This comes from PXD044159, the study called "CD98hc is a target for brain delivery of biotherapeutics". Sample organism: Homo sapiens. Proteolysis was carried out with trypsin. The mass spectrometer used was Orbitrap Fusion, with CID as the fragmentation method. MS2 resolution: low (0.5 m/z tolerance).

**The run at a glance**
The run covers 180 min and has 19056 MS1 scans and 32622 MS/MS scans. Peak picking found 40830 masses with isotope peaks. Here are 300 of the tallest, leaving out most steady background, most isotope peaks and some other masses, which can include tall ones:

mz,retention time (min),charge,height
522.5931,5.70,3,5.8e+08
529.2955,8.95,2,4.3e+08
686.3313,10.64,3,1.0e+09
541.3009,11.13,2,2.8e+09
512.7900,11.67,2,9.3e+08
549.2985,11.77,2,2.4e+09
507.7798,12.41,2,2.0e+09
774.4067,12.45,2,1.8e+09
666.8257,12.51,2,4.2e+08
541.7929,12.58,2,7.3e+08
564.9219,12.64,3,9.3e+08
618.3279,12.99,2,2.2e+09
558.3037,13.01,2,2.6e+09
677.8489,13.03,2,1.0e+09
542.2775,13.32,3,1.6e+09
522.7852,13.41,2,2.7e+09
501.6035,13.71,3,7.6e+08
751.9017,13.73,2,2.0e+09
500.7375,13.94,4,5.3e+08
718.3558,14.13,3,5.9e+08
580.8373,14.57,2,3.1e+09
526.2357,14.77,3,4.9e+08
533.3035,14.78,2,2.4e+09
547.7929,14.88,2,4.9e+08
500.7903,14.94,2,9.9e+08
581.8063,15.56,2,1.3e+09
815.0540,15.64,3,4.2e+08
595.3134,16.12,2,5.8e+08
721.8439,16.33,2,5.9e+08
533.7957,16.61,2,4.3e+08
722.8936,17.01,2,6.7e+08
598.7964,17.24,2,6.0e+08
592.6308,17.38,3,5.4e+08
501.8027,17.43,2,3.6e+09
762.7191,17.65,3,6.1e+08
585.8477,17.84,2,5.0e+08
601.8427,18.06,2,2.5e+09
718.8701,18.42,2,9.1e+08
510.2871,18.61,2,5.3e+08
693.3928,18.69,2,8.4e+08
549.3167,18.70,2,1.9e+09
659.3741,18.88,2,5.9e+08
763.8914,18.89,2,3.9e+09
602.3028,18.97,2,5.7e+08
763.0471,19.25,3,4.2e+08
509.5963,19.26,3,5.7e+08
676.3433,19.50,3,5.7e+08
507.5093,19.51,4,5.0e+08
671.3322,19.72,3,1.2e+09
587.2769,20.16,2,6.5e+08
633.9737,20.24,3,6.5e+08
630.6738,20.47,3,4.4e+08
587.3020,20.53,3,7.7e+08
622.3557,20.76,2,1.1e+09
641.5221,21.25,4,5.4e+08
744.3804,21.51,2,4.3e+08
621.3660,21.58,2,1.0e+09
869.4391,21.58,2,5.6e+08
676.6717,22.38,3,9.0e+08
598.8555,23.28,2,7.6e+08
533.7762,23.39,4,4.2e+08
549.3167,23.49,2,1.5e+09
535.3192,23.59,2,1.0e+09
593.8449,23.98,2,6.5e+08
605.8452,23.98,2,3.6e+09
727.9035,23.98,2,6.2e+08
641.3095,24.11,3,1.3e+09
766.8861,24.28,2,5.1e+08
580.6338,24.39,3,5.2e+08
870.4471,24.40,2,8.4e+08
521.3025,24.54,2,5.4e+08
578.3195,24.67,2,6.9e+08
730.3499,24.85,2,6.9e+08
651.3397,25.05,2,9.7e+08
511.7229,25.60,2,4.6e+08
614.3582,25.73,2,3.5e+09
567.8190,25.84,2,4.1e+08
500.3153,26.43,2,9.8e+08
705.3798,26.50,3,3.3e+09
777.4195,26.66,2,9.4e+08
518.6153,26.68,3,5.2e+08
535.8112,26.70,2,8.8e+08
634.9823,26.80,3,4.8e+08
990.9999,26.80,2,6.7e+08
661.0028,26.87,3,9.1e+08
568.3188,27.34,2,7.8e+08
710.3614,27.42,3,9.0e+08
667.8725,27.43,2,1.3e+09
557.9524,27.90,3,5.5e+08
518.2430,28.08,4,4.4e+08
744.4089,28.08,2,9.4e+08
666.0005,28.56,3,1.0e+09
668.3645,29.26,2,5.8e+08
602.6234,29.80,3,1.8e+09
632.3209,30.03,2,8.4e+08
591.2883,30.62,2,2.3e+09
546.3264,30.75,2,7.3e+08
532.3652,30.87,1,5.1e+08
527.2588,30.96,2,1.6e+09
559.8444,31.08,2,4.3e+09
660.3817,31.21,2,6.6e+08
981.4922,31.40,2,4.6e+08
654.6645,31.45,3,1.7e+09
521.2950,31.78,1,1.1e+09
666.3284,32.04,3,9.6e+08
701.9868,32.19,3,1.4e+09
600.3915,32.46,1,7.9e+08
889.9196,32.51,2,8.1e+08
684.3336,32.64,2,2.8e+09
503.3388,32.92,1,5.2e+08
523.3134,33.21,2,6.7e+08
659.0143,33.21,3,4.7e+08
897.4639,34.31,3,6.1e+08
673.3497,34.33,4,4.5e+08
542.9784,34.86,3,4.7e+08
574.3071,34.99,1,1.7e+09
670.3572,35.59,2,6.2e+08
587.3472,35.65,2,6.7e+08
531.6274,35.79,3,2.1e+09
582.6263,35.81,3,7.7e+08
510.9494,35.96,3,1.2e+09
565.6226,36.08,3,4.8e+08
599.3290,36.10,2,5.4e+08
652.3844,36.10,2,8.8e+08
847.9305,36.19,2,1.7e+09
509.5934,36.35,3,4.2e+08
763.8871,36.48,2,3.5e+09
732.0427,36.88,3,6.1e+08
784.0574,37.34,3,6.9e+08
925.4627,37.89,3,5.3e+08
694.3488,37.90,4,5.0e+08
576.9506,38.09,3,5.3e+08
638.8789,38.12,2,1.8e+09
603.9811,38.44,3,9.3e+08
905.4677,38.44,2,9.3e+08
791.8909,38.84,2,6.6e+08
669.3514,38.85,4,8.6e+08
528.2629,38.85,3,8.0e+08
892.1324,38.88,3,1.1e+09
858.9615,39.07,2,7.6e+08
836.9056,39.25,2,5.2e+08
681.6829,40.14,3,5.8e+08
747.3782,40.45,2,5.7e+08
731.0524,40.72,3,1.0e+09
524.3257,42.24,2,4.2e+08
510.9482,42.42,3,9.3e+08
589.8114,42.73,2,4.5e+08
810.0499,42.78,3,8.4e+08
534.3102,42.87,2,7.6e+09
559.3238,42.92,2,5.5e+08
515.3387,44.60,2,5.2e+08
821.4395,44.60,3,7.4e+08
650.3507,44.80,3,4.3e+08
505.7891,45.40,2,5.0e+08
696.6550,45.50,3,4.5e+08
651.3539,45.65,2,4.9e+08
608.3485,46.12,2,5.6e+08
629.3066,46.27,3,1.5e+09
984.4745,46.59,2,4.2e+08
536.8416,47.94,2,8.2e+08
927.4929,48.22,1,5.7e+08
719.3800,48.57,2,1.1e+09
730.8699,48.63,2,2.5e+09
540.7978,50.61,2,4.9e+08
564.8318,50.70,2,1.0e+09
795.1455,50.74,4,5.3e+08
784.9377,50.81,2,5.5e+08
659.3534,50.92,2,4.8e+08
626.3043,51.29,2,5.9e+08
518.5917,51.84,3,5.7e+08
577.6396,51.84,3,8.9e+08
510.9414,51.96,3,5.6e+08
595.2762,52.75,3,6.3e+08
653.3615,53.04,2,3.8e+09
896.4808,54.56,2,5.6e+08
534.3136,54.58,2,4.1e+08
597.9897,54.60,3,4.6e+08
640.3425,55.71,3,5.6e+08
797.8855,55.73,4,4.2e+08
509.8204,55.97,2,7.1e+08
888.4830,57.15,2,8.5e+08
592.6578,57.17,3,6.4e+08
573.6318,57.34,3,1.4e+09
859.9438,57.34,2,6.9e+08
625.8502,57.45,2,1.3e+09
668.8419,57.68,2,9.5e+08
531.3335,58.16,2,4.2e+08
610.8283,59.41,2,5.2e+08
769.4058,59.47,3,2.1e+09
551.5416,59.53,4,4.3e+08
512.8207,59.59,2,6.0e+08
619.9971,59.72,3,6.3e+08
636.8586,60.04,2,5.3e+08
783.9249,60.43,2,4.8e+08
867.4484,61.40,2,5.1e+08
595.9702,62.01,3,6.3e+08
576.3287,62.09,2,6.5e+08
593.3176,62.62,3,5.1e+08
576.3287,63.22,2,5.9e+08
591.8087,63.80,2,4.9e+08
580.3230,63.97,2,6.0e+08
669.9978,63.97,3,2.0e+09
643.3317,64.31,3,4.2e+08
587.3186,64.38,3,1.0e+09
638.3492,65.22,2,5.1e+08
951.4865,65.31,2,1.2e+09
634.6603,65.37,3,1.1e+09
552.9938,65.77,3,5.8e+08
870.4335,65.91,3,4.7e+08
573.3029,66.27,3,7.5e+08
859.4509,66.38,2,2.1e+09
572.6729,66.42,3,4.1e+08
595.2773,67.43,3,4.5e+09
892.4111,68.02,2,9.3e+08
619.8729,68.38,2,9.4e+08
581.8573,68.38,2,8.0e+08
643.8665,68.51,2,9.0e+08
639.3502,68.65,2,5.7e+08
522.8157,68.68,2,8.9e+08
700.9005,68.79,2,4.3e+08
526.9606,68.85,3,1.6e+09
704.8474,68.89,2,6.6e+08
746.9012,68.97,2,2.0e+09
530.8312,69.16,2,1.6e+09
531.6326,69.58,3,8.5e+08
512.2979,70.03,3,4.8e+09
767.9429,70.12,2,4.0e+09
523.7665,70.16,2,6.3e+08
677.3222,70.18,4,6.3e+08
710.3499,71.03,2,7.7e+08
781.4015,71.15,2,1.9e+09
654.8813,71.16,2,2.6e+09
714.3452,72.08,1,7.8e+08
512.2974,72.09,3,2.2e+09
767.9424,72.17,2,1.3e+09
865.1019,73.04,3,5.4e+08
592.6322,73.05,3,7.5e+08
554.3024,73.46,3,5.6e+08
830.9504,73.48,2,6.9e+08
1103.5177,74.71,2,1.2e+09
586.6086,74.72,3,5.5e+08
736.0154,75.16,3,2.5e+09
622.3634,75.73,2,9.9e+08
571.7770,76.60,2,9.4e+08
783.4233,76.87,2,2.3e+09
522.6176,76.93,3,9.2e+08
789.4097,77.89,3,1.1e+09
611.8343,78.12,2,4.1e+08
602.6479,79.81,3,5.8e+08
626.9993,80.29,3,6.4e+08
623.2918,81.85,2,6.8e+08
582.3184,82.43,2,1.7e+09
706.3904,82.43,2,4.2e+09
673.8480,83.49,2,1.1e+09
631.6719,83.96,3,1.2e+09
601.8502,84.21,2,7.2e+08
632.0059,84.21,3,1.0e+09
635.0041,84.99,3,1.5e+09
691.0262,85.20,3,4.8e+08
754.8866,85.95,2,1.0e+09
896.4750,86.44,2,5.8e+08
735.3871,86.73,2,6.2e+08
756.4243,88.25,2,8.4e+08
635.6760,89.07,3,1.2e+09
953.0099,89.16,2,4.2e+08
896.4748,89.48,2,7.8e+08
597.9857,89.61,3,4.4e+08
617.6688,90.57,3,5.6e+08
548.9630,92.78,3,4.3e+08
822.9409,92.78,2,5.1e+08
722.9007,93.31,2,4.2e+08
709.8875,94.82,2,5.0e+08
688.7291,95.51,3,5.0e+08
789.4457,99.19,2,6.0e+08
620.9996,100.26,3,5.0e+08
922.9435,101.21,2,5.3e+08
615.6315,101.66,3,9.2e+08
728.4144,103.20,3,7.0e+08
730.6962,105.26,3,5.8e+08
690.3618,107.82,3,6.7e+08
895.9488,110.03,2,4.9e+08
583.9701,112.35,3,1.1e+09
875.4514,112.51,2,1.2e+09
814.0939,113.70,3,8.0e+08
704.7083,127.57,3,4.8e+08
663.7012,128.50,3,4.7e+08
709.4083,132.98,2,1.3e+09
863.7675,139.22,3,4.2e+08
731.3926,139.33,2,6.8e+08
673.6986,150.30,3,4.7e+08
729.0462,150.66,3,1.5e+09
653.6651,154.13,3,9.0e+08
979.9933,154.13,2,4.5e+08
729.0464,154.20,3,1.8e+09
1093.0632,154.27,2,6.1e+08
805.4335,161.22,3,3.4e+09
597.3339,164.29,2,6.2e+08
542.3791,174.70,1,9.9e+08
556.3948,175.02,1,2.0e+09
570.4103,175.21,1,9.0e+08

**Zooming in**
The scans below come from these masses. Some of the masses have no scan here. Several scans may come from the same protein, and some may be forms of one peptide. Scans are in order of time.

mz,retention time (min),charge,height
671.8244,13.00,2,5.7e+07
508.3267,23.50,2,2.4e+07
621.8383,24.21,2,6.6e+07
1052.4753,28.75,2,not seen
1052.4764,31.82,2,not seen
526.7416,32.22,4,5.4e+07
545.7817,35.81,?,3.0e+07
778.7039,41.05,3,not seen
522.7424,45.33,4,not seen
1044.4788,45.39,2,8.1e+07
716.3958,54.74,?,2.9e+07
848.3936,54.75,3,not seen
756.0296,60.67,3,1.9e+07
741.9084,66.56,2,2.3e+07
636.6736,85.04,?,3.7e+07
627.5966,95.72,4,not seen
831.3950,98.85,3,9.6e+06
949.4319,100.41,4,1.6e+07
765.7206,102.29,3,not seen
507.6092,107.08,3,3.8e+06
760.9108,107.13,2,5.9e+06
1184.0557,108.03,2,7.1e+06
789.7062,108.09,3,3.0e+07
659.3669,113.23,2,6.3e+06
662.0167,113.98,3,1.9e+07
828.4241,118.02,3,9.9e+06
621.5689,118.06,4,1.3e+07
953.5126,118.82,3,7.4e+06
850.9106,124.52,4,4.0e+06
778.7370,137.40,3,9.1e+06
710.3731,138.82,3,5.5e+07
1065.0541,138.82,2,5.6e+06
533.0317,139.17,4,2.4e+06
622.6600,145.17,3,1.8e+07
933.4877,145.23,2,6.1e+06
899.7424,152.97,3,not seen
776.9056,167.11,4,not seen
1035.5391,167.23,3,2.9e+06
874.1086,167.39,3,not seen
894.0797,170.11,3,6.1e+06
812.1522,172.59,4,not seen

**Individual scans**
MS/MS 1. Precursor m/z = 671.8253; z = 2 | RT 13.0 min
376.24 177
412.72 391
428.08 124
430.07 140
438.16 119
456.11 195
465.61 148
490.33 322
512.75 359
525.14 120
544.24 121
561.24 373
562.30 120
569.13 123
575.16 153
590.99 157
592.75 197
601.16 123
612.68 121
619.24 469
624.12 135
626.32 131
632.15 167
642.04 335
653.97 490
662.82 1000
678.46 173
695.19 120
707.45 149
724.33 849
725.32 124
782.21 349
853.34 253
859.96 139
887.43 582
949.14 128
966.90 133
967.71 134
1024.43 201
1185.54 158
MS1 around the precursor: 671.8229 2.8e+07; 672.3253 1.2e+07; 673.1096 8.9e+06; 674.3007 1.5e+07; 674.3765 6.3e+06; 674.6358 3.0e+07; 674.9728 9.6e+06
Peak identities: {"376.24": "y1 +K(tmt)", "490.33": "y2 +N", "561.24": "y3 +A", "724.33": "y4 +Y", "887.43": "y5 +Y", "1024.43": "y6 +H", "512.75": "y6++", "592.75": "y7++ +C(cam)", "456.11": "b4", "619.24": "b5 +Y", "782.21": "b6 +Y", "853.34": "b7 +A", "544.24": "y3-NH3", "438.16": "b4-H2O", "601.16": "b5-H2O", "428.08": "a4", "662.82": "p-H2O++", "562.30": "y3 13C", "725.32": "y4 13C"}
Top candidate: GTC(cam)HYYANK(tmt) - 0.99

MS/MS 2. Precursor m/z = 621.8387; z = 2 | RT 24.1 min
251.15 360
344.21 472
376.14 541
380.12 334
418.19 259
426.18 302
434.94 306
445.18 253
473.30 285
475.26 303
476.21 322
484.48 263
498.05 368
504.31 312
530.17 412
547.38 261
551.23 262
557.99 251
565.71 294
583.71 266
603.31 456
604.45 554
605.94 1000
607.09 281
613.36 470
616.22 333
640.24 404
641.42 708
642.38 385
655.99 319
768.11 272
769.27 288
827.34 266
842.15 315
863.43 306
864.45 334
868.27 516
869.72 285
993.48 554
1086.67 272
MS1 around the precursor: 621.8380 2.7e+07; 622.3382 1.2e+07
Peak identities: {"376.14": "y1 +K(tmt)", "475.26": "y2 +V", "603.31": "y4 +GA", "863.43": "y6 +ME", "565.71": "y8++ +HE", "251.15": "b2 +LH", "380.12": "b3 +E", "640.24": "b5 +ME"}
Top candidate: LHEMEGAVK(tmt) - 0.99

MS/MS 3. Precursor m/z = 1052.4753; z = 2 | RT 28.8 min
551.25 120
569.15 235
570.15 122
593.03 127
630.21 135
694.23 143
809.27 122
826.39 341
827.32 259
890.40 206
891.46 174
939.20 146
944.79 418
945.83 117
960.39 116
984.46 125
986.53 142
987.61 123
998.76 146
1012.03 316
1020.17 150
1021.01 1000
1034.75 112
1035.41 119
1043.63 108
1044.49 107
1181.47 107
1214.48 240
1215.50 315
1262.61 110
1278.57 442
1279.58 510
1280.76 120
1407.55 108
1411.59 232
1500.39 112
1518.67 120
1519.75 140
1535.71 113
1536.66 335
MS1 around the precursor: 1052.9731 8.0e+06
Peak identities: {"694.23": "y4", "890.40": "y6 +PV", "1181.47": "y8 +MC(cam)", "1278.57": "y9 +P", "1407.55": "y10 +E", "1535.71": "y11 +Q", "569.15": "b5", "826.39": "b7 +QE", "1214.48": "b10 +PMC(cam)", "1518.67": "y11-NH3", "551.25": "b5-H2O", "809.27": "b7-NH3", "1043.63": "p-H2O++", "1519.75": "y11-NH3 13C"}
Top candidate: HSQTDQEPMC(cam)PVGM(ox)NK(tmt) - 0.85

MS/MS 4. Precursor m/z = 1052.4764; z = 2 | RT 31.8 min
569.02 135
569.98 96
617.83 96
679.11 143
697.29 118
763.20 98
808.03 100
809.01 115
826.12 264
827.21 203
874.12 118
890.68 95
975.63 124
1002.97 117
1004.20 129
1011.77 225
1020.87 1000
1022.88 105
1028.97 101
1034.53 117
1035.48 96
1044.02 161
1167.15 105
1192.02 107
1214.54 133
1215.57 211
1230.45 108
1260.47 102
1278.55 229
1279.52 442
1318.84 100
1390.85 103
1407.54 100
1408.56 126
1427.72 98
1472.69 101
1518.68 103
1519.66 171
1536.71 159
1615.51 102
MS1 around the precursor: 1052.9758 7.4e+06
Same precursor as scan 3, but 3 min later. A modification may sit on another residue here, which would move the fragments between the two sites. Recurring here: scan 3's b5, b7, y9 and y10.
Peak identities: {"1034.53": "y7", "1278.55": "y9 +PM(ox)", "1407.54": "y10 +E", "569.02": "b5", "697.29": "b6 +Q", "826.12": "b7 +E", "1230.45": "b10 +PM(ox)C(cam)", "1518.68": "y11-NH3", "679.11": "b6-H2O", "1408.56": "b12-H2O", "808.03": "b14++ or b7-H2O", "1035.48": "y7 13C"}
Top candidate: HSQTDQEPM(ox)C(cam)PVGMNK(tmt) - 0.50; alternatively HSQTDQEP(ox)MC(cam)PVGMNK(tmt) - 0.20; alternatively HSQTDQEPMC(cam)PVGM(ox)NK(tmt) - 0.05

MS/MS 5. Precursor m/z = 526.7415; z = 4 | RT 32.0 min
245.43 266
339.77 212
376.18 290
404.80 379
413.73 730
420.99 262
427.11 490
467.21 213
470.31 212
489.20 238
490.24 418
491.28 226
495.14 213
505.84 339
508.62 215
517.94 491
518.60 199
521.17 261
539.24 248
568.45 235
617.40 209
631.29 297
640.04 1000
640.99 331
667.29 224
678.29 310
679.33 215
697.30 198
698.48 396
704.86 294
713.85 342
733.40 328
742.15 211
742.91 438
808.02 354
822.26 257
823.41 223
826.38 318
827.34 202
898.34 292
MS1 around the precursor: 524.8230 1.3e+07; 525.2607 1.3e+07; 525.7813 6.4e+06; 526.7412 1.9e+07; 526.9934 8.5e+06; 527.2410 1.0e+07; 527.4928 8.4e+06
Peak identities: {"376.18": "y1 +K(tmt)", "490.24": "y2 +N", "678.29": "y4 +GM", "339.77": "y4++", "517.94": "y7++ +C(cam)PV", "640.04": "y9++ +P(ox)M", "697.30": "b6", "413.73": "b7++ +E", "470.31": "b8++ +P(ox)", "713.85": "b12++", "742.15": "b13++ +G", "808.02": "b14++ +M", "733.40": "b13-H2O++", "826.38": "b7 or y12++"}
Top candidate: HSQTDQEP(ox)MC(cam)PVGMNK(tmt) - 0.50; alternatively HSQTDQEPM(ox)C(cam)PVGMNK(tmt) - 0.35

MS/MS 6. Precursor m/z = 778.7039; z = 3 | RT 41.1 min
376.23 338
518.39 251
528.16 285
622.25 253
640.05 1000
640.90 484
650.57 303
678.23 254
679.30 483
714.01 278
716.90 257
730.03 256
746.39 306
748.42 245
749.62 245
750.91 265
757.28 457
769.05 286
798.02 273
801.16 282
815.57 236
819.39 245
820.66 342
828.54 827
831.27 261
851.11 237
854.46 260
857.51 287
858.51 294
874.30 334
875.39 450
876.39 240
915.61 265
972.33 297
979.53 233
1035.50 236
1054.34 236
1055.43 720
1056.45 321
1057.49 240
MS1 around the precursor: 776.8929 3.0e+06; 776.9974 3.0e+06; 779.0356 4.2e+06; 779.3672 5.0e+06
Peak identities: {"376.23": "y1 +K(tmt)", "622.25": "y3 +MN(deam)", "679.30": "y4 +G", "875.39": "y6 +PV", "1035.50": "y7 +C(cam)", "518.39": "y7++", "640.05": "y9++ +PM(ox)", "769.05": "y11++ +QE", "1055.43": "b7", "528.16": "b7++", "650.57": "b9++ +PM(ox)", "828.54": "b12++ +C(cam)PV", "819.39": "b12-H2O++", "876.39": "y6 13C", "1056.45": "b7 13C"}
Top candidate: (tmt)-HSQTDQEPM(ox)C(cam)PVGMN(deam)K(tmt) - 0.60; alternatively (tmt)-HSQTDQEP(ox)MC(cam)PVGMN(deam)K(tmt) - 0.15

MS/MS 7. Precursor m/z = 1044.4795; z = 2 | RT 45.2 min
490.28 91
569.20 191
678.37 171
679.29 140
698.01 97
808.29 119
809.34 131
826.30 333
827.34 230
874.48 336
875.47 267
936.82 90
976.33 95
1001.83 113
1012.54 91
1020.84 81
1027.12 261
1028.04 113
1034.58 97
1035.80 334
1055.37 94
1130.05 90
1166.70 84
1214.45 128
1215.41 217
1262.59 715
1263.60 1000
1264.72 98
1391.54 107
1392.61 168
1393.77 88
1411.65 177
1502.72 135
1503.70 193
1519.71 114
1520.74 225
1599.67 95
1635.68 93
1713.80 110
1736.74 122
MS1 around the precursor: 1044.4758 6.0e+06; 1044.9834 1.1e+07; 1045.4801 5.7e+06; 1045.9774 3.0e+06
Against scan 3, this peptide measures about 15.99 Da lighter. Recurring here: that scan's b5, b7 and b10. Moved by the same mass: scan 3's y4 to 678.37, y6 to 874.48, y9 to 1262.59, y10 to 1391.54, y11 to 1519.71.
Peak identities: {"490.28": "y2 +NK(tmt)", "678.37": "y4 +GM", "874.48": "y6 +PV", "1034.58": "y7 +C(cam)", "1262.59": "y9 +PM", "1391.54": "y10 +E", "1519.71": "y11 +Q", "569.20": "b5", "826.30": "b7 +QE", "1214.45": "b10 +PMC(cam)", "1502.72": "y11-NH3", "808.29": "b7-H2O", "809.34": "b7-NH3", "1392.61": "b12-H2O", "1035.80": "p-H2O++", "827.34": "b7 13C", "1393.77": "b12-H2O 13C"}
Top candidate: HSQTDQEPMC(cam)PVGMNK(tmt) - 0.99

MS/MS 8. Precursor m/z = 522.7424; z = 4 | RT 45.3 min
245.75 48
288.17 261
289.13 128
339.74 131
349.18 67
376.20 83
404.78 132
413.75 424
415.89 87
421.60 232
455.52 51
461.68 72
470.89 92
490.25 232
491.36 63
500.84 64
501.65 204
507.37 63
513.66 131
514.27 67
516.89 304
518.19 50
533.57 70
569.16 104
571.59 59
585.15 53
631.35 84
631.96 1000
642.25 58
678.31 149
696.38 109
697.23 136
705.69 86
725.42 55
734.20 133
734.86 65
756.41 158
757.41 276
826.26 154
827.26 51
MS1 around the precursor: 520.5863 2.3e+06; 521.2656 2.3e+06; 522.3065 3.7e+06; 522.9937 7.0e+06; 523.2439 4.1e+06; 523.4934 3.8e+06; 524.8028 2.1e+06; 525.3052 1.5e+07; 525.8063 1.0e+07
The same neutral mass as scan 7, at another charge and at about the same time. Recurring here: that scan's b5, b7, y2 and y4.
Peak identities: {"376.20": "y1 +K(tmt)", "490.25": "y2 +N", "245.75": "y2++", "678.31": "y4 +GM", "339.74": "y4++", "631.96": "y9++", "696.38": "y10++ +E", "569.16": "b5", "697.23": "b6 +Q", "349.18": "b6++", "826.26": "b7 +E", "413.75": "b7++", "705.69": "b12++", "734.20": "b13++ +G", "725.42": "b13-H2O++", "491.36": "y2 13C", "827.26": "b7 13C"}
Top candidate: HSQTDQEPMC(cam)PVGMNK(tmt) - 0.99

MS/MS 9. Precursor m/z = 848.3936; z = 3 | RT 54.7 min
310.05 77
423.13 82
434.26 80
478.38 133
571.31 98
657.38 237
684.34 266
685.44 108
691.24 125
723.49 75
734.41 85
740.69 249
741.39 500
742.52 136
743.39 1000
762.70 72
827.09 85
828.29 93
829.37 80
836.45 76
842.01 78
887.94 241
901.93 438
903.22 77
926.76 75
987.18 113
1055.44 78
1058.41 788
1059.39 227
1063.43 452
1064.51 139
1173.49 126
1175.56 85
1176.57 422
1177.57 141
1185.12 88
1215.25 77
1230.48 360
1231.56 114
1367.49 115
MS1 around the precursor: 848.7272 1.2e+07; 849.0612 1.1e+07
Peak identities: {"571.31": "y5", "741.39": "y7 +P(ox)G", "1058.41": "y10 +P(ox)GF", "1173.49": "y11 +D", "1230.48": "y12 +G", "1367.49": "y13 +H", "684.34": "y13++", "740.69": "y14++ +I", "842.01": "y16++ +SD", "926.76": "y18++ +P(ox)G", "1055.44": "y21++ +P(ox)GS", "434.26": "b2 +(tmt)-GF", "691.24": "b5 +P(ox)GS", "1063.43": "b9", "1176.57": "b10 +I", "657.38": "b11++ +H", "743.39": "b13++ +GD", "828.29": "b15++ +P(ox)G", "901.93": "b16++ +F", "987.18": "b18++ +P(ox)G", "1185.12": "b22++", "734.41": "b13-H2O++", "742.52": "y7 13C", "1059.39": "y10 13C", "1064.51": "b9 13C", "1177.57": "b10 13C", "1231.56": "y12 13C"}
Top candidate: (tmt)-GFP(ox)GSP(ox)GSDIHGDP(ox)GFP(ox)GPP(ox)GER - 0.70; alternatively (tmt)-GFP(ox)GSP(ox)GSDIHGDP(ox)GFP(ox)GP(ox)PGER - 0.05

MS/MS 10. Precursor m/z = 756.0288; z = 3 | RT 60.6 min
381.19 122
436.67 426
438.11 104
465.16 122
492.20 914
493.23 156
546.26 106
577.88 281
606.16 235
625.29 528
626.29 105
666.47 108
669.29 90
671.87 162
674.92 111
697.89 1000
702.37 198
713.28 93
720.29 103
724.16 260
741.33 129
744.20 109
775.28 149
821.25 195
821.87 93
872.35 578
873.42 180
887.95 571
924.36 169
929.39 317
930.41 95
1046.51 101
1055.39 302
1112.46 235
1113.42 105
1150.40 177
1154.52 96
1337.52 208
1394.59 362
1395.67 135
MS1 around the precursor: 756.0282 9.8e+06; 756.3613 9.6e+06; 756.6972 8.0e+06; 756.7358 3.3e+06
Peak identities: {"492.20": "y4", "775.28": "y7 +PGE", "872.35": "y8 +P", "436.67": "y8++", "929.39": "y9 +G", "465.16": "y9++", "1154.52": "y11 +PQ", "577.88": "y11++", "606.16": "y12++ +G", "671.87": "y13++ +M", "821.25": "y16++ +P(ox)GE", "625.29": "b5", "924.36": "b8 +P(ox)GE", "1055.39": "b9 +M", "1112.46": "b10 +G", "1337.52": "b12 +PQ", "669.29": "b12++", "1394.59": "b13 +G", "697.89": "b13++", "887.95": "b17++", "1046.51": "b20++ +P(ox)GF", "720.29": "b6-H2O", "493.23": "y4 13C", "626.29": "b5 13C", "873.42": "y8 13C", "930.41": "y9 13C", "1113.42": "b10 13C", "1395.67": "b13 13C"}
Top candidate: (tmt)-GPP(ox)GAP(ox)GEMGPQGPPGEP(ox)GFR - 0.35

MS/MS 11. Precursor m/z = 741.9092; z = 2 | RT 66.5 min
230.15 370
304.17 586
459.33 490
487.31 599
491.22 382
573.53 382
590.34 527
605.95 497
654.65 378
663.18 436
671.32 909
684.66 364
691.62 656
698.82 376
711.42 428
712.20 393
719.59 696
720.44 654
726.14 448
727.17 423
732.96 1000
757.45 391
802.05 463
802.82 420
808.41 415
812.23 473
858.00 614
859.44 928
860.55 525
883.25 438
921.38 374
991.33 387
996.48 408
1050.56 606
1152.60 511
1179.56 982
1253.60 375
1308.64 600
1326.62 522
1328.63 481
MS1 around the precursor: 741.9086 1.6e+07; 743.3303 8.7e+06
Peak identities: {"304.17": "y2 +ER", "812.23": "y6", "883.25": "y7 +A", "996.48": "y8 +L", "1152.60": "y10 +GV", "487.31": "b3 +(tmt)-TGV", "671.32": "b5 +LA", "808.41": "b6 +H", "921.38": "b7 +L", "1050.56": "b8 +E", "1179.56": "b9 +E", "1308.64": "b10 +E", "459.33": "a3", "732.96": "p-H2O++"}
Top candidate: (tmt)-TGVLAHLEEER - 0.99

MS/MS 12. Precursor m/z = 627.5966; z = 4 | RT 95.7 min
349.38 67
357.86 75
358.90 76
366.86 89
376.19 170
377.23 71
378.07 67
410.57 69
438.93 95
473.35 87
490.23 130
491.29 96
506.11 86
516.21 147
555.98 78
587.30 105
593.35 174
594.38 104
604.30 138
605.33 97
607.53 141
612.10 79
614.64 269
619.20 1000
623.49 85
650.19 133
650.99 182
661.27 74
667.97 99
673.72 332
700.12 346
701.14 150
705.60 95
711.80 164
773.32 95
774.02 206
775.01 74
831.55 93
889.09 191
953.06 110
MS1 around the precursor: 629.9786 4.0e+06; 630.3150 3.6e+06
Peak identities: {"376.19": "y1 +K(tmt)", "490.23": "y2 +N", "604.30": "y3 +N", "366.86": "y4++ +Q", "661.27": "y9++", "650.19": "b7++", "700.12": "b8++ +V", "587.30": "b1 or y3-NH3", "773.32": "b9++ or y11-H2O++"}
Top candidate: (tmt)-K(tmt)LEDEILVM(ox)DDQNNK(tmt) - 0.99

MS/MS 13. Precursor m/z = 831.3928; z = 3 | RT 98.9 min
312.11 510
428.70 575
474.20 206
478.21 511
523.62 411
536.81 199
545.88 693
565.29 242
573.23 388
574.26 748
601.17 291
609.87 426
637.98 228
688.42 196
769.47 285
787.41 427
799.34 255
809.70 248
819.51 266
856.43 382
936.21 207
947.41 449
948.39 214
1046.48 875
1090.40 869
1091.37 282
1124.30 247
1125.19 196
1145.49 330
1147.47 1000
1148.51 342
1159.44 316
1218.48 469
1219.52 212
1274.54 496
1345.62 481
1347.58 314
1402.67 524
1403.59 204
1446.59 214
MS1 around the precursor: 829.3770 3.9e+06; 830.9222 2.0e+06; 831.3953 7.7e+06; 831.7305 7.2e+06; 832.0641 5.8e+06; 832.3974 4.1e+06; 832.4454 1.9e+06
Peak identities: {"312.11": "y2 +HR", "574.26": "y4 +FD", "936.21": "y7 +TC(cam)T", "1090.40": "y9 +PG", "545.88": "y9++", "1147.47": "y10 +G", "1218.48": "y11 +A", "609.87": "y11++", "1347.58": "y12 +E", "1446.59": "y13 +V", "688.42": "b4", "787.41": "b5 +V", "947.41": "b6 +C(cam)", "474.20": "b6++", "1046.48": "b7 +V", "1145.49": "b8 +V", "1274.54": "b9 +E", "637.98": "b9++", "1345.62": "b10 +A", "1402.67": "b11 +G", "1159.44": "b19++", "565.29": "y10-H2O++", "769.47": "b5-H2O", "573.23": "a3", "948.39": "b6 13C", "1091.37": "y9 13C", "1148.51": "y10 13C", "1219.52": "y11 13C", "1403.59": "b11 13C"}
Top candidate: (tmt)-ELESVC(cam)VVEAGPGTC(cam)TFDHR - 0.99

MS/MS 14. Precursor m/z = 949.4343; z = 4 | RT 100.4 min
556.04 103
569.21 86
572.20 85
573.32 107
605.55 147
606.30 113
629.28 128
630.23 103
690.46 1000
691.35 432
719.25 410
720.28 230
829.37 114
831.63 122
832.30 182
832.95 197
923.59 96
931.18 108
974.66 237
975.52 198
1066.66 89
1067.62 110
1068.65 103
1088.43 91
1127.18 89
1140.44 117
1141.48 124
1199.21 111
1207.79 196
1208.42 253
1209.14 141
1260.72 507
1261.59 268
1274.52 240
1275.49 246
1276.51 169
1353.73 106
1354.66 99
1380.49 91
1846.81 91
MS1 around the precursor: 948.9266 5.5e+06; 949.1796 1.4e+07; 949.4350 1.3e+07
Peak identities: {"606.30": "y12++", "832.95": "y17++", "1260.72": "y26++", "572.20": "b4", "719.25": "b5 +F", "832.30": "b6 +P(ox)", "1088.43": "b9 +GAQ", "1274.52": "b11 +GE", "923.59": "b17++", "1207.79": "b23++", "629.28": "y6-H2O", "829.37": "y8-H2O", "1380.49": "b27-H2O++", "573.32": "b10++ or y5-NH3", "720.28": "b5 13C"}
Top candidate: (tmt)-GDP(ox)GFP(ox)GAQGEP(ox)GSQGEP(ox)GDP(ox)GLP(ox)GPPGLSIGDGDQR - 0.30; alternatively (tmt)-GDP(ox)GFP(ox)GAQGEP(ox)GSQGEP(ox)GDP(ox)GLPGPP(ox)GLSIGDGDQR - 0.05

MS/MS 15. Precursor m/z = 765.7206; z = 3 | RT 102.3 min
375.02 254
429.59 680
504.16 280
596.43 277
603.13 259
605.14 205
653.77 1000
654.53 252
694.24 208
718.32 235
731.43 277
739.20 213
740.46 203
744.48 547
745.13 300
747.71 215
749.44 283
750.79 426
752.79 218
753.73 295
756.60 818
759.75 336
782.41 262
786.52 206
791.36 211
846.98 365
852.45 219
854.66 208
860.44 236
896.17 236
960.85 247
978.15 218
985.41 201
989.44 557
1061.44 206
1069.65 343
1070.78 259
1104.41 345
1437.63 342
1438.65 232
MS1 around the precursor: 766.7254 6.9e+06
Peak identities: {"375.02": "y3 +LSR", "504.16": "y4 +E", "603.13": "y5 +V", "731.43": "y6 +Q", "860.44": "y7 +E", "989.44": "y8 +E", "1104.41": "y9 +D", "1437.63": "y12 +TTM", "429.59": "b5++", "596.43": "b8++ +TTM", "653.77": "b9++ +D", "718.32": "b10++ +E", "846.98": "b12++ +EQ", "960.85": "b14++ +VE", "1061.44": "b16++ +LS", "759.75": "p-H2O+++", "1438.65": "y12 13C"}
Top candidate: (tmt)-FRPIDTTMDEEQVELSR - 0.99

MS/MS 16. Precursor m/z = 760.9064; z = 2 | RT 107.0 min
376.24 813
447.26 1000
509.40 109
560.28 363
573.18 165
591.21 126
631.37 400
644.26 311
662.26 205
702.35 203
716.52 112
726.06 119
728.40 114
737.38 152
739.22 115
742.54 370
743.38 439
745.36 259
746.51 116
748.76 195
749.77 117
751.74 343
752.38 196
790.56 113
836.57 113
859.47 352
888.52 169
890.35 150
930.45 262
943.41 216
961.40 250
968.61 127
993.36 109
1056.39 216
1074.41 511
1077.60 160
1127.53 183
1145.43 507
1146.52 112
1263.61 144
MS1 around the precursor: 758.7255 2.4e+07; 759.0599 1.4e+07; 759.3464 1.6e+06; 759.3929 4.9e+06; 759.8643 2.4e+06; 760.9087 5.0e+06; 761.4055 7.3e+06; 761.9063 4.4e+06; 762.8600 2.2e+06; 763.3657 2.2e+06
Peak identities: {"376.24": "y1 +K(tmt)", "447.26": "y2 +A", "560.28": "y3 +L", "631.37": "y4 +A", "859.47": "y6 +VE", "930.45": "y7 +A", "1077.60": "y8 +F", "1263.61": "y10 +AD", "591.21": "b5", "662.26": "b6 +A", "890.35": "b8 +VE", "961.40": "b9 +A", "1074.41": "b10 +L", "1145.43": "b11 +A", "573.18": "b5-H2O", "644.26": "b6-H2O", "943.41": "b9-H2O", "1056.39": "b10-H2O", "1127.53": "b11-H2O", "743.38": "y5-NH3 or b7-H2O", "751.74": "p-H2O++", "1146.52": "b11 13C"}
Top candidate: EQADFAVEALAK(tmt) - 0.90

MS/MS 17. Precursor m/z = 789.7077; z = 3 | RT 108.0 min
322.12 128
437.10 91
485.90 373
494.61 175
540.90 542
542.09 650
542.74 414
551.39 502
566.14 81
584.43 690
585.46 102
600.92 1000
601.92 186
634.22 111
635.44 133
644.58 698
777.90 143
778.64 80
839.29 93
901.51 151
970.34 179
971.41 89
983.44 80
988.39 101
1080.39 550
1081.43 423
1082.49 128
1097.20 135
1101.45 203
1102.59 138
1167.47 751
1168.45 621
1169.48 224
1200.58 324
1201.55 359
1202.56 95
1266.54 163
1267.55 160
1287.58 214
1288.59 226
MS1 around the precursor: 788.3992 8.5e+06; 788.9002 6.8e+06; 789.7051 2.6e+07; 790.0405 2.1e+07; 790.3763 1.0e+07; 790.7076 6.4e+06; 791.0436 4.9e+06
Peak identities: {"322.12": "y2 +FR", "437.10": "y3 +D", "566.14": "y4 +E", "839.29": "y6 +C(cam)L", "983.44": "y8 +GS", "1080.39": "y9 +P", "540.90": "y9++", "1167.47": "y10 +S", "584.43": "y10++", "1266.54": "y11 +V", "634.22": "y11++", "988.39": "b9", "1101.45": "b10 +L", "551.39": "b10++", "1200.58": "b11 +V", "600.92": "b11++", "1287.58": "b12 +S", "644.58": "b12++", "1097.20": "b20++", "970.34": "b9-H2O", "635.44": "b12-H2O++", "901.51": "b17++ or b8", "1081.43": "y9 13C", "1102.59": "b10 13C", "1168.45": "y10 13C", "1267.55": "y11 13C"}
Top candidate: (tmt)-AGDEGGGQSLVSPGSC(cam)LEDFR - 0.99

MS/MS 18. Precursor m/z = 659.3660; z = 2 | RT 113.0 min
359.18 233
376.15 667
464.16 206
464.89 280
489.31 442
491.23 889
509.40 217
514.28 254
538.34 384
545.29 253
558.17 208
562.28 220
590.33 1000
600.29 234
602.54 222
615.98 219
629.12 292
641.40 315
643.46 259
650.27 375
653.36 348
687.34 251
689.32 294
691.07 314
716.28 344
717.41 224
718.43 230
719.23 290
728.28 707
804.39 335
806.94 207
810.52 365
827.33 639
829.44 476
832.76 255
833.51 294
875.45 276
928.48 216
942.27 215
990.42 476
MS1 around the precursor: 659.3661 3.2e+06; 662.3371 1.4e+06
Peak identities: {"376.15": "y1 +K(tmt)", "491.23": "y2 +D", "590.33": "y3 +V", "689.32": "y4 +V", "804.39": "y5 +D", "990.42": "y6 +W", "545.29": "y7++ +V", "514.28": "b4", "629.12": "b5 +D", "728.28": "b6 +V", "827.33": "b7 +V", "942.27": "b8 +D", "359.18": "y1-NH3", "650.27": "p-H2O++"}
Top candidate: VEVWDVVDK(tmt) - 0.99

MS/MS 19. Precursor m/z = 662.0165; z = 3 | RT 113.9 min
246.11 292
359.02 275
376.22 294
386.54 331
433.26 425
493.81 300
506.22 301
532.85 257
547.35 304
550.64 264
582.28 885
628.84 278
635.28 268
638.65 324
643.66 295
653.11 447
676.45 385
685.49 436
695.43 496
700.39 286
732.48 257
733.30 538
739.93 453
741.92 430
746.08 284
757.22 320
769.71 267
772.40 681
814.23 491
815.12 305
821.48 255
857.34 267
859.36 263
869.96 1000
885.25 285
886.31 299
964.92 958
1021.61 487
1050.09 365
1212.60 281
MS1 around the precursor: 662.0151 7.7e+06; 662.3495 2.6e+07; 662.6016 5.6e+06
Peak identities: {"246.11": "y2 +AR", "506.22": "y4 +ME", "635.28": "y5 +E", "772.40": "y6 +H", "885.25": "y7 +L", "628.84": "y10++ +EEI", "685.49": "y11++ +L", "814.23": "y13++ +QE", "857.34": "b5", "550.64": "b7++ +EI", "1212.60": "b8 +L", "739.93": "b10++ +HE", "869.96": "b12++ +ME", "700.39": "a4", "493.81": "b6++ or b10+++"}
Top candidate: K(tmt)QELEEILHEMEAR - 0.98

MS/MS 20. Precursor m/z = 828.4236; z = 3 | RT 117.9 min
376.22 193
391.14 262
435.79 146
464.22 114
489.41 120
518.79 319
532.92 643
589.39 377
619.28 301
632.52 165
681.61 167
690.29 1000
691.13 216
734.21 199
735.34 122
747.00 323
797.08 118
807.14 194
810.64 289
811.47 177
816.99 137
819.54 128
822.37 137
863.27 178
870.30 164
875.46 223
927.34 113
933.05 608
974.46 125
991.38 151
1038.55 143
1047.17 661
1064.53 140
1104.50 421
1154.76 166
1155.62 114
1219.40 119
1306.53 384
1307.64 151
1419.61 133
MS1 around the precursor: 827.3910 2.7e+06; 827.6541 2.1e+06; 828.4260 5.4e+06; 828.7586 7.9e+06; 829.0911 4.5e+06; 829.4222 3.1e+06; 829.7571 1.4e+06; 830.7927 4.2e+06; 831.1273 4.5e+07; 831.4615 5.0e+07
Peak identities: {"391.14": "y3 +SER", "619.28": "y5 +LD", "734.21": "y6 +D", "863.27": "y7 +E", "991.38": "y8 +Q", "1104.50": "y9 +L", "1219.40": "y10 +D", "1306.53": "y11 +S", "1419.61": "y12 +I", "807.14": "y14++ +GH", "435.79": "b5++", "464.22": "b6++ +G", "1064.53": "b7 +H", "532.92": "b7++", "589.39": "b8++ +I", "690.29": "b10++ +SD", "747.00": "b11++ +L", "875.46": "b13++ +QE", "933.05": "b14++ +D", "1047.17": "b16++ +LD", "974.46": "y8-NH3", "822.37": "p-H2O+++", "735.34": "y6 13C", "1307.64": "y11 13C"}
Top candidate: (tmt)-IRELEGHISDLQEDLDSER - 0.99

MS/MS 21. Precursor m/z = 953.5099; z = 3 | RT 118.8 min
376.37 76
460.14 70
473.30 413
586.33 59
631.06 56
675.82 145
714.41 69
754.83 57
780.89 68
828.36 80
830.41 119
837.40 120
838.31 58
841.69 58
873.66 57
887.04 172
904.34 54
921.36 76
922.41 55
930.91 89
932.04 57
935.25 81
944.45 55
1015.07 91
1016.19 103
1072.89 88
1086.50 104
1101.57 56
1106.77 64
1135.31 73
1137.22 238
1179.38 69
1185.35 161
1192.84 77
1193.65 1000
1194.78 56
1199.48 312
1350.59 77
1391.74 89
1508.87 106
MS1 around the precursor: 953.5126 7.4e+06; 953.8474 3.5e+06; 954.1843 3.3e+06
Peak identities: {"376.37": "y1 +K(tmt)", "473.30": "y2 +P", "586.33": "y3 +I", "714.41": "y5 +GA", "1086.50": "y8 +EEN", "1508.87": "y12", "754.83": "y12++", "930.91": "y16++", "1015.07": "y18++ +PA", "460.14": "b2 +(tmt)-DD", "830.41": "b6", "1135.31": "b9 +PAH", "1350.59": "b12 +SGA", "675.82": "b12++", "780.89": "b14++ +PL", "837.40": "b15++ +L", "887.04": "b16++ +V", "1016.19": "b18++ +EE", "1072.89": "b19++ +N", "1101.57": "b20++ +G", "1137.22": "b21++ +A", "1193.65": "b22++ +I", "1185.35": "y9 or b22-NH3++"}
Top candidate: (tmt)-DDGEALPAHSGAPLLVEENGAIPK(tmt) - 0.99

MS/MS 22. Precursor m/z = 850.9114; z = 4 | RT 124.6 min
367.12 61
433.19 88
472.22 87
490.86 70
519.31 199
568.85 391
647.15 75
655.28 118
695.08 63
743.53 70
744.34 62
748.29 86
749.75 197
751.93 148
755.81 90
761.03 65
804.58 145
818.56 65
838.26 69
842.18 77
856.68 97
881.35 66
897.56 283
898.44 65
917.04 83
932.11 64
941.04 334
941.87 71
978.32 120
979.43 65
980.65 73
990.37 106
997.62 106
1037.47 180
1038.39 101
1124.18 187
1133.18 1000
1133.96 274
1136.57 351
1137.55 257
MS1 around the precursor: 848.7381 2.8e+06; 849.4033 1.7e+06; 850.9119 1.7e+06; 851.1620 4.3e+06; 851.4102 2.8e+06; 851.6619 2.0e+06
Peak identities: {"433.19": "y3 +EER", "647.15": "y5 +DV", "748.29": "y6 +T", "978.32": "y8 +TE", "897.56": "y16++", "941.04": "y17++ +S", "997.62": "y18++ +L", "1133.18": "y21++ +PSS", "655.28": "b5", "881.35": "b7 +PE", "980.65": "b8 +V", "1037.47": "b9 +G", "519.31": "b9++", "1136.57": "b10 +V", "568.85": "b10++", "804.58": "b15++", "1124.18": "y21-H2O++", "1038.39": "b9 13C", "1137.55": "b10 13C"}
Top candidate: (tmt)-PGAAEPEVGVPSSLSPSSPSSSWTETDVEER - 0.90

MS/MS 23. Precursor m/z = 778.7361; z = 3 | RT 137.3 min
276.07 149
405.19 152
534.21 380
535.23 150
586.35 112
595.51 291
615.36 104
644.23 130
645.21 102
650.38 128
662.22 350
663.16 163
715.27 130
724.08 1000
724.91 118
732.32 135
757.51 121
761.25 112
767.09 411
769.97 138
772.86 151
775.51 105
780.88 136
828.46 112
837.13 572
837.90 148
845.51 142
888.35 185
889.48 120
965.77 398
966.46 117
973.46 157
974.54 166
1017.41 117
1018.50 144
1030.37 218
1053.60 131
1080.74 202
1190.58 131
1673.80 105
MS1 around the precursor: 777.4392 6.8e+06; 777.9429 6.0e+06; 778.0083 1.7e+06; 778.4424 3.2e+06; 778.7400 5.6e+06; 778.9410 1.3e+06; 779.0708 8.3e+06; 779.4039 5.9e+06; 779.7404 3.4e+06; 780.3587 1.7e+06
Peak identities: {"276.07": "y2 +TR", "405.19": "y3 +E", "534.21": "y4 +E", "662.22": "y5 +Q", "775.51": "y6 +L", "888.35": "y7 +L", "1017.41": "y8 +E", "732.32": "b5", "845.51": "b6 +L", "973.46": "b7 +Q", "595.51": "b9++ +DT", "724.08": "b11++ +QE", "780.88": "b12++ +L", "837.13": "b13++ +L", "965.77": "b15++ +QE", "1030.37": "b16++ +E", "1080.74": "b17++ +T", "644.23": "y5-H2O", "650.38": "b10-H2O++", "586.35": "b9-H2O++ or b4-H2O", "772.86": "p-H2O+++", "535.23": "y4 13C", "663.16": "y5 13C", "889.48": "y7 13C"}
Top candidate: (tmt)-SLSSQLQDTQELLQEETR - 0.99

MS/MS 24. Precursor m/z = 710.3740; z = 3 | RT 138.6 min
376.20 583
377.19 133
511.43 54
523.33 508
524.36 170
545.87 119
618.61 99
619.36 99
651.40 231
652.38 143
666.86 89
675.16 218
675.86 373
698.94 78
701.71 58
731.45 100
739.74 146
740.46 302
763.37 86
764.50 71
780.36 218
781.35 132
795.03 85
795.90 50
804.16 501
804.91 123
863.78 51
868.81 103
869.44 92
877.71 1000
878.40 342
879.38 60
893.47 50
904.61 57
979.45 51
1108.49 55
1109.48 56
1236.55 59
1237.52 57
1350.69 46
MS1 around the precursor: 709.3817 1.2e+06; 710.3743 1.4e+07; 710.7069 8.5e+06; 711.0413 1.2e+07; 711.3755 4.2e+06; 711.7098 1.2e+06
Peak identities: {"376.20": "y1 +K(tmt)", "523.33": "y2 +F", "651.40": "y3 +Q", "780.36": "y4 +E", "893.47": "y5 +L", "511.43": "y6++ +Q", "878.40": "b8", "979.45": "b9 +T", "1108.49": "b10 +E", "1236.55": "b11 +Q", "618.61": "b11++", "675.16": "b12++ +L", "739.74": "b13++ +E", "804.16": "b14++ +Q", "877.71": "b15++ +F", "763.37": "y4-NH3", "545.87": "b10-H2O++", "795.03": "b14-H2O++", "868.81": "b15-H2O++ or b15-NH3++", "377.19": "y1 13C", "524.36": "y2 13C", "781.35": "y4 13C", "879.38": "b8 13C", "1237.52": "b11 13C"}
Top candidate: HAQAVEELTEQLEQFK(tmt) - 0.99

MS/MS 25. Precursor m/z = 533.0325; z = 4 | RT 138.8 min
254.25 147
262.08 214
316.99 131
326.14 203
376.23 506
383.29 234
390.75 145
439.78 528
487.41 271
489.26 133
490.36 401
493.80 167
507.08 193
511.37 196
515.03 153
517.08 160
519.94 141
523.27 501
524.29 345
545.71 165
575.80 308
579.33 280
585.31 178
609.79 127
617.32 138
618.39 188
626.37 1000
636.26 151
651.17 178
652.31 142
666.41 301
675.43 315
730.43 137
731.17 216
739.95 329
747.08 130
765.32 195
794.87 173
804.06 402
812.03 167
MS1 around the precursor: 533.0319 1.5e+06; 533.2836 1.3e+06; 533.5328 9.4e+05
The same neutral mass as scan 24, at another charge and at about the same time. Shared peaks include scan 24's b12++, b13++, b14++, y1, y2 and y6++.
Peak identities: {"376.23": "y1 +K(tmt)", "523.27": "y2 +F", "262.08": "y2++", "326.14": "y3++ +Q", "390.75": "y4++ +E", "511.37": "y6++ +QL", "575.80": "y7++ +E", "626.37": "y8++ +T", "812.03": "y11++ +EEL", "254.25": "b5++", "636.26": "b6 +E", "765.32": "b7 +E", "383.29": "b7++", "439.78": "b8++ +L", "490.36": "b9++ +T", "675.43": "b12++ +EQL", "739.95": "b13++ +E", "804.06": "b14++ +Q", "489.26": "b5-H2O", "545.71": "b10-H2O++", "609.79": "b11-H2O++", "666.41": "b12-H2O++", "794.87": "b14-H2O++"}
Top candidate: HAQAVEELTEQLEQFK(tmt) - 0.99

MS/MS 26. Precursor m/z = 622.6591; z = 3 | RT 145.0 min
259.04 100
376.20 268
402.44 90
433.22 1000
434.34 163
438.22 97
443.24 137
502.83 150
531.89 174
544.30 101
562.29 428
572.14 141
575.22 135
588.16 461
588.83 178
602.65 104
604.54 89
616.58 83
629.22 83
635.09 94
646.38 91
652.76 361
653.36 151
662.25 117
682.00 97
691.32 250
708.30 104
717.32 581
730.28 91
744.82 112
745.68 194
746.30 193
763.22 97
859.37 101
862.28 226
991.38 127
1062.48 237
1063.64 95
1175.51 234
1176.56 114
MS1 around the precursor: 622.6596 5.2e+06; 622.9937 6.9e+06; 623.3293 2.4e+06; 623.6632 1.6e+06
Peak identities: {"376.20": "y1 +K(tmt)", "433.22": "y2 +G", "562.29": "y3 +E", "691.32": "y4 +E", "438.22": "y6++ +AL", "502.83": "y7++ +E", "602.65": "y9++ +TV", "646.38": "y10++ +S", "682.00": "y11++ +A", "575.22": "b5", "662.25": "b6 +S", "763.22": "b7 +T", "862.28": "b8 +V", "991.38": "b9 +E", "1062.48": "b10 +A", "531.89": "b10++", "1175.51": "b11 +L", "588.16": "b11++", "652.76": "b12++ +E", "717.32": "b13++ +E", "745.68": "b14++ +G", "544.30": "y3-H2O", "708.30": "b13-H2O++", "616.58": "p-H2O+++", "434.34": "y2 13C", "1063.64": "b10 13C", "1176.56": "b11 13C"}
Top candidate: LQDFASTVEALEEGK(tmt) - 0.99

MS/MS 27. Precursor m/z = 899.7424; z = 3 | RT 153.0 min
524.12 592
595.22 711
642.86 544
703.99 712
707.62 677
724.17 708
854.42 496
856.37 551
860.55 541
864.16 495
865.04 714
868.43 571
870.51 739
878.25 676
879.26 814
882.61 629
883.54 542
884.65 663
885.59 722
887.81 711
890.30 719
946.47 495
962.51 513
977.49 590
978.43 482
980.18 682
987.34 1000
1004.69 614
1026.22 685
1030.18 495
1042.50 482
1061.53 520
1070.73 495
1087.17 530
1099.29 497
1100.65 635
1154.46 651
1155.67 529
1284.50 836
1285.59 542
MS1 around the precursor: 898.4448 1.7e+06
Peak identities: {"524.12": "y4", "595.22": "y5 +A", "724.17": "y6 +E", "1026.22": "y9 +GNM", "1154.46": "y10 +Q", "1042.50": "b7", "1284.50": "b9 +LE", "707.62": "b10++ +E", "987.34": "b15++", "1087.17": "b17++ +EA", "1285.59": "b9 13C"}
Top candidate: (tmt)-IAQLEEELEEEQGNMEAM(ox)SDR at M+1 - 0.75

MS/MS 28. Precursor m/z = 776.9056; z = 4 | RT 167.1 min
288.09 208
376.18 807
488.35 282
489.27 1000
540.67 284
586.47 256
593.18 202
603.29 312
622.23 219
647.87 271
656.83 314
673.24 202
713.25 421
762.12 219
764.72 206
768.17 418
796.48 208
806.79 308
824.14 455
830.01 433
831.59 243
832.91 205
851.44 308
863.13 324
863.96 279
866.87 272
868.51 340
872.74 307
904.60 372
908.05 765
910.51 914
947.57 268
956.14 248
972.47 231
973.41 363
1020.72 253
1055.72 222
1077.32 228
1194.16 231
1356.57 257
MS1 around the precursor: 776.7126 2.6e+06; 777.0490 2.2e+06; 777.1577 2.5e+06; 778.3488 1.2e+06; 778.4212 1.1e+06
Peak identities: {"376.18": "y1 +K(tmt)", "489.27": "y2 +I", "831.59": "y12++", "947.57": "y14++ +TM", "673.24": "b5", "851.44": "b14++", "908.05": "b15++ +I", "972.47": "b16++ +Q", "1194.16": "b20++"}
Top candidate: (tmt)-GEGEAPQSLLTMEEIQSVEETQIK(tmt) - 0.90

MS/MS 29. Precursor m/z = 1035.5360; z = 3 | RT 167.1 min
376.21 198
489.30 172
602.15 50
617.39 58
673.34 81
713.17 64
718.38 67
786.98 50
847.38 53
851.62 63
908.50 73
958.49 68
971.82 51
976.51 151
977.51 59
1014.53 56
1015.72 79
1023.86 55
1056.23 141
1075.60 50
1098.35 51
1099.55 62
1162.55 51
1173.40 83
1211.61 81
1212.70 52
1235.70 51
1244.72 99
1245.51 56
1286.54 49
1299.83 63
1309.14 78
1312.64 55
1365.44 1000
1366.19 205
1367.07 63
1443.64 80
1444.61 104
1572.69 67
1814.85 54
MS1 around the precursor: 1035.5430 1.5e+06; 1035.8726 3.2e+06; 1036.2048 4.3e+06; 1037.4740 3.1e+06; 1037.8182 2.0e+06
The same neutral mass as scan 28, in a different charge state and at about the same time. Shared peaks include scan 28's b5, b14++, y1 and y2.
Peak identities: {"376.21": "y1 +K(tmt)", "489.30": "y2 +I", "617.39": "y3 +Q", "718.38": "y4 +T", "847.38": "y5 +E", "976.51": "y6 +E", "1075.60": "y7 +V", "1162.55": "y8 +S", "602.15": "b4", "673.34": "b5 +A", "1211.61": "b10", "1312.64": "b11 +T", "1443.64": "b12 +M", "1572.69": "b13 +E", "786.98": "b13++", "851.62": "b14++ +E", "1814.85": "b15 +I", "971.82": "b16++ +Q", "1015.72": "b17++ +S", "1244.72": "b21++", "1365.44": "b23++ +QI", "958.49": "y6-H2O", "1056.23": "b18-H2O++", "1235.70": "b21-H2O++", "1299.83": "b22-H2O++", "977.51": "y6 13C", "1212.70": "b10 13C"}
Top candidate: (tmt)-GEGEAPQSLLTMEEIQSVEETQIK(tmt) - 0.99

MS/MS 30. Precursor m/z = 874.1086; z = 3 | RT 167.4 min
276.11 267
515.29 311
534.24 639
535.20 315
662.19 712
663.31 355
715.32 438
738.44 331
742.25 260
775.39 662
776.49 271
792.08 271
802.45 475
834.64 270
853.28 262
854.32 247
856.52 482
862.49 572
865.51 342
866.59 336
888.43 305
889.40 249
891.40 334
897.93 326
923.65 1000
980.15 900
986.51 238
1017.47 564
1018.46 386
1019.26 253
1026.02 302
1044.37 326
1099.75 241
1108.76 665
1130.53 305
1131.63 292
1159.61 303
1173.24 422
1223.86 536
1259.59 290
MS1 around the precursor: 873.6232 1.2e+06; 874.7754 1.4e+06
Compared with scan 23, the neutral mass is about 286.12 Da heavier. Shared peaks include that scan's y2, y4, y5, y6, y7 and y8. Shifted by that mass, divided by the ion's charge: scan 23's b7 to 1259.59 (b10 here), b9++ to 738.44 (b12++ here), b12++ to 923.65 (b15++ here), b13++ to 980.15 (b16++ here), b15++ to 1108.76 (b18++ here).
Peak identities: {"276.11": "y2 +TR", "534.24": "y4 +EE", "662.19": "y5 +Q", "775.39": "y6 +L", "888.43": "y7 +L", "1017.47": "y8 +E", "515.29": "b3 +(tmt)-DVA", "715.32": "b5 +SL", "1259.59": "b10", "738.44": "b12++ +DT", "923.65": "b15++ +QEL", "980.15": "b16++ +L", "1108.76": "b18++ +QE", "1173.24": "b19++ +E", "1223.86": "b20++ +T", "1099.75": "b18-H2O++", "802.45": "b6 or b13++", "663.31": "y5 13C", "776.49": "y6 13C"}
Top candidate: (tmt)-DVASLSSQ(deam)LQDTQELLQEETR - 0.80; alternatively (tmt)-DVASLSSQLQ(deam)DTQELLQEETR - 0.15

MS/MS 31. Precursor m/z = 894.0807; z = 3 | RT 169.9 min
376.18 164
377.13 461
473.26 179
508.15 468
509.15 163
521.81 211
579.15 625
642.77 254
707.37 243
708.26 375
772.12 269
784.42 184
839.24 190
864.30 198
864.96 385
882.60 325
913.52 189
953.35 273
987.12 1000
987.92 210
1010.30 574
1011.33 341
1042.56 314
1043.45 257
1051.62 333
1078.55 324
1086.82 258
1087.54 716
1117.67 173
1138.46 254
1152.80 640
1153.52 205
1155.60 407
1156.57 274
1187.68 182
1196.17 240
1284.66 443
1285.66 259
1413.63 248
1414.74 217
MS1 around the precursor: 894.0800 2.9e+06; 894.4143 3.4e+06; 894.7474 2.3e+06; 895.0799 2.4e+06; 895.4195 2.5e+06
Peak identities: {"377.13": "y3 +SDR", "508.15": "y4 +M", "579.15": "y5 +A", "708.26": "y6 +E", "839.24": "y7 +M", "953.35": "y8 +N", "1010.30": "y9 +G", "1138.46": "y10 +Q", "784.42": "b5", "913.52": "b6 +E", "1042.56": "b7 +E", "521.81": "b7++", "1155.60": "b8 +L", "1284.66": "b9 +E", "642.77": "b9++", "1413.63": "b10 +E", "707.37": "b10++", "772.12": "b11++ +E", "864.30": "b13++ +QG", "987.12": "b15++ +NM", "1051.62": "b16++ +E", "1086.82": "b17++ +A", "1152.80": "b18++ +M", "1196.17": "b19++ +S", "509.15": "y4 13C", "1011.33": "y9 13C", "1043.45": "b7 13C", "1156.57": "b8 13C", "1285.66": "b9 13C", "1414.74": "b10 13C"}
Top candidate: (tmt)-IAQLEEELEEEQGNMEAMSDR - 0.99

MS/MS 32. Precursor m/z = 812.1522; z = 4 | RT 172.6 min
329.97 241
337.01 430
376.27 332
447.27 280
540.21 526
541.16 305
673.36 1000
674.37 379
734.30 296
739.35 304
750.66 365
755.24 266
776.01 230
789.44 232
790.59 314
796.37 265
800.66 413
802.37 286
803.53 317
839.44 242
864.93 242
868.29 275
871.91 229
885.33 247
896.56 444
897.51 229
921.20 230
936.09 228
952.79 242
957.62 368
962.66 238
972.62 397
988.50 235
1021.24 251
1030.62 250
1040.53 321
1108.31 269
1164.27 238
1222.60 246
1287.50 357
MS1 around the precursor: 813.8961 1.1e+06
Peak identities: {"376.27": "y1 +K(tmt)", "447.27": "y2 +A", "673.36": "y4 +PE", "802.37": "y5 +E", "1030.62": "y7 +EV", "803.53": "y12++", "896.56": "y14++ +GE", "952.79": "y15++ +L", "540.21": "b5", "885.33": "b18++", "921.20": "b19++ +A", "1108.31": "b22++ +EFV", "1222.60": "b24++ +EV", "1287.50": "b25++ +E", "1164.27": "b23-H2O++", "868.29": "b9 or y13++", "674.37": "y4 13C"}
Top candidate: SLEPLPSSGPDFGGLGEEAEFVEVEPEAK(tmt) - 0.90

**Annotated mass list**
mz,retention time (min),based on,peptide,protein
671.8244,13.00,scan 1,GTC(cam)HYYANK(tmt),COL4A2
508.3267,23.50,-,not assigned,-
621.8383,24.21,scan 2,LHEMEGAVK(tmt),MYH11
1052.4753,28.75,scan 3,HSQTDQEPMC(cam)PVGM(ox)NK(tmt),COL4A2
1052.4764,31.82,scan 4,HSQTDQEPM(ox)C(cam)PVGMNK(tmt) (uncertain),"COL4A2, if the peptide is right"
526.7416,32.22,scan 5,HSQTDQEP(ox)MC(cam)PVGMNK(tmt) (site uncertain),COL4A2
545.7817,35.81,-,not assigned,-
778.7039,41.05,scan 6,(tmt)-HSQTDQEPM(ox)C(cam)PVGMN(deam)K(tmt) (uncertain),"COL4A2, if the peptide is right"
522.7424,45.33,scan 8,HSQTDQEPMC(cam)PVGMNK(tmt),COL4A2
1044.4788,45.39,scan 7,HSQTDQEPMC(cam)PVGMNK(tmt),COL4A2
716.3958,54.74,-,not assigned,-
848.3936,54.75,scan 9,(tmt)-GFP(ox)GSP(ox)GSDIHGDP(ox)GFP(ox)GPP(ox)GER (uncertain),"COL4A2, if the peptide is right"
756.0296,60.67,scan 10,(tmt)-GPP(ox)GAP(ox)GEMGPQGPPGEP(ox)GFR (only a guess),"COL4A2, if the peptide is right"
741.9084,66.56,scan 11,(tmt)-TGVLAHLEEER,MYH11
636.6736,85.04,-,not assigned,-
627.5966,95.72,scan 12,(tmt)-K(tmt)LEDEILVM(ox)DDQNNK(tmt),MYH11
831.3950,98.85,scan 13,(tmt)-ELESVC(cam)VVEAGPGTC(cam)TFDHR,PDE12
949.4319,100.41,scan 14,(tmt)-GDP(ox)GFP(ox)GAQGEP(ox)GSQGEP(ox)GDP(ox)GLP(ox)GPPGLSIGDGDQR (only a guess),"COL4A2, if the peptide is right"
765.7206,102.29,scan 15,(tmt)-FRPIDTTMDEEQVELSR,TESC
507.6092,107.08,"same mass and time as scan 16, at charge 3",EQADFAVEALAK(tmt),MYH11 (or a close relative)
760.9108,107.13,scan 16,EQADFAVEALAK(tmt),MYH11 (or a close relative)
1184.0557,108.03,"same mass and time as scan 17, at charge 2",(tmt)-AGDEGGGQSLVSPGSC(cam)LEDFR,COL4A2
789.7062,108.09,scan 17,(tmt)-AGDEGGGQSLVSPGSC(cam)LEDFR,COL4A2
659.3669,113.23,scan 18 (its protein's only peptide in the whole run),VEVWDVVDK(tmt),RABL6 (rests on one peptide)
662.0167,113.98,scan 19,K(tmt)QELEEILHEMEAR,MYH11
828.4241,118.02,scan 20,(tmt)-IRELEGHISDLQEDLDSER,MYH11
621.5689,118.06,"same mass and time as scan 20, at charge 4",(tmt)-IRELEGHISDLQEDLDSER,MYH11
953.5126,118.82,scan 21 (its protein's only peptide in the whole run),(tmt)-DDGEALPAHSGAPLLVEENGAIPK(tmt),CTDSP1 (rests on one peptide)
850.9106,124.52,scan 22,(tmt)-PGAAEPEVGVPSSLSPSSPSSSWTETDVEER,PDE12
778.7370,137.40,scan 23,(tmt)-SLSSQLQDTQELLQEETR,MYH11
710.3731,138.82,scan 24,HAQAVEELTEQLEQFK(tmt),MYH11
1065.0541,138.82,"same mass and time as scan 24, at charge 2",HAQAVEELTEQLEQFK(tmt),MYH11
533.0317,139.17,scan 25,HAQAVEELTEQLEQFK(tmt),MYH11
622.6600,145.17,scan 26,LQDFASTVEALEEGK(tmt),MYH11
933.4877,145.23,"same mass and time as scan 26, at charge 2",LQDFASTVEALEEGK(tmt),MYH11
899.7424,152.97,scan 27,(tmt)-IAQLEEELEEEQGNMEAM(ox)SDR at M+1 (uncertain),"MYH11, if the peptide is right"
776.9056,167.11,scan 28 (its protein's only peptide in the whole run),(tmt)-GEGEAPQSLLTMEEIQSVEETQIK(tmt),GRK2 (rests on one peptide)
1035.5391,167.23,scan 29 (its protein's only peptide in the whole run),(tmt)-GEGEAPQSLLTMEEIQSVEETQIK(tmt),GRK2 (rests on one peptide)
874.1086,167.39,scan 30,(tmt)-DVASLSSQ(deam)LQDTQELLQEETR (site uncertain),MYH11
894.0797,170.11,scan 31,(tmt)-IAQLEEELEEEQGNMEAMSDR,MYH11
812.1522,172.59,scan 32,SLEPLPSSGPDFGGLGEEAEFVEVEPEAK(tmt),SAMM50

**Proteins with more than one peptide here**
- Scans 1, 3, 5, 7, 8 and 17: 3 peptides of Collagen alpha-2(IV) chain (COL4A2, P08572). These scans cover residues 1495-1510, 1631-1651 and 1663-1671 of its 1712 residues. Scans 4, 6, 9, 10 and 14 may belong here too.
- Scans 2, 11, 12, 16, 19, 20, 23, 24, 25, 26, 30 and 31: 11 peptides of Myosin-11 (MYH11, P35749). These scans cover residues 415-426, 772-782, 917-930, 982-996, 1113-1131, 1201-1216, 1309-1329, 1380-1394, 1738-1758 and 1801-1809 of its 1972 residues. 1 of the peptides could also come from a close relative. Scan 27 may belong here too.
- Scans 13 and 22: 2 peptides of 2',5'-phosphodiesterase 12 (PDE12, Q6L8Q7). These scans cover residues 203-233 and 263-282 of its 609 residues.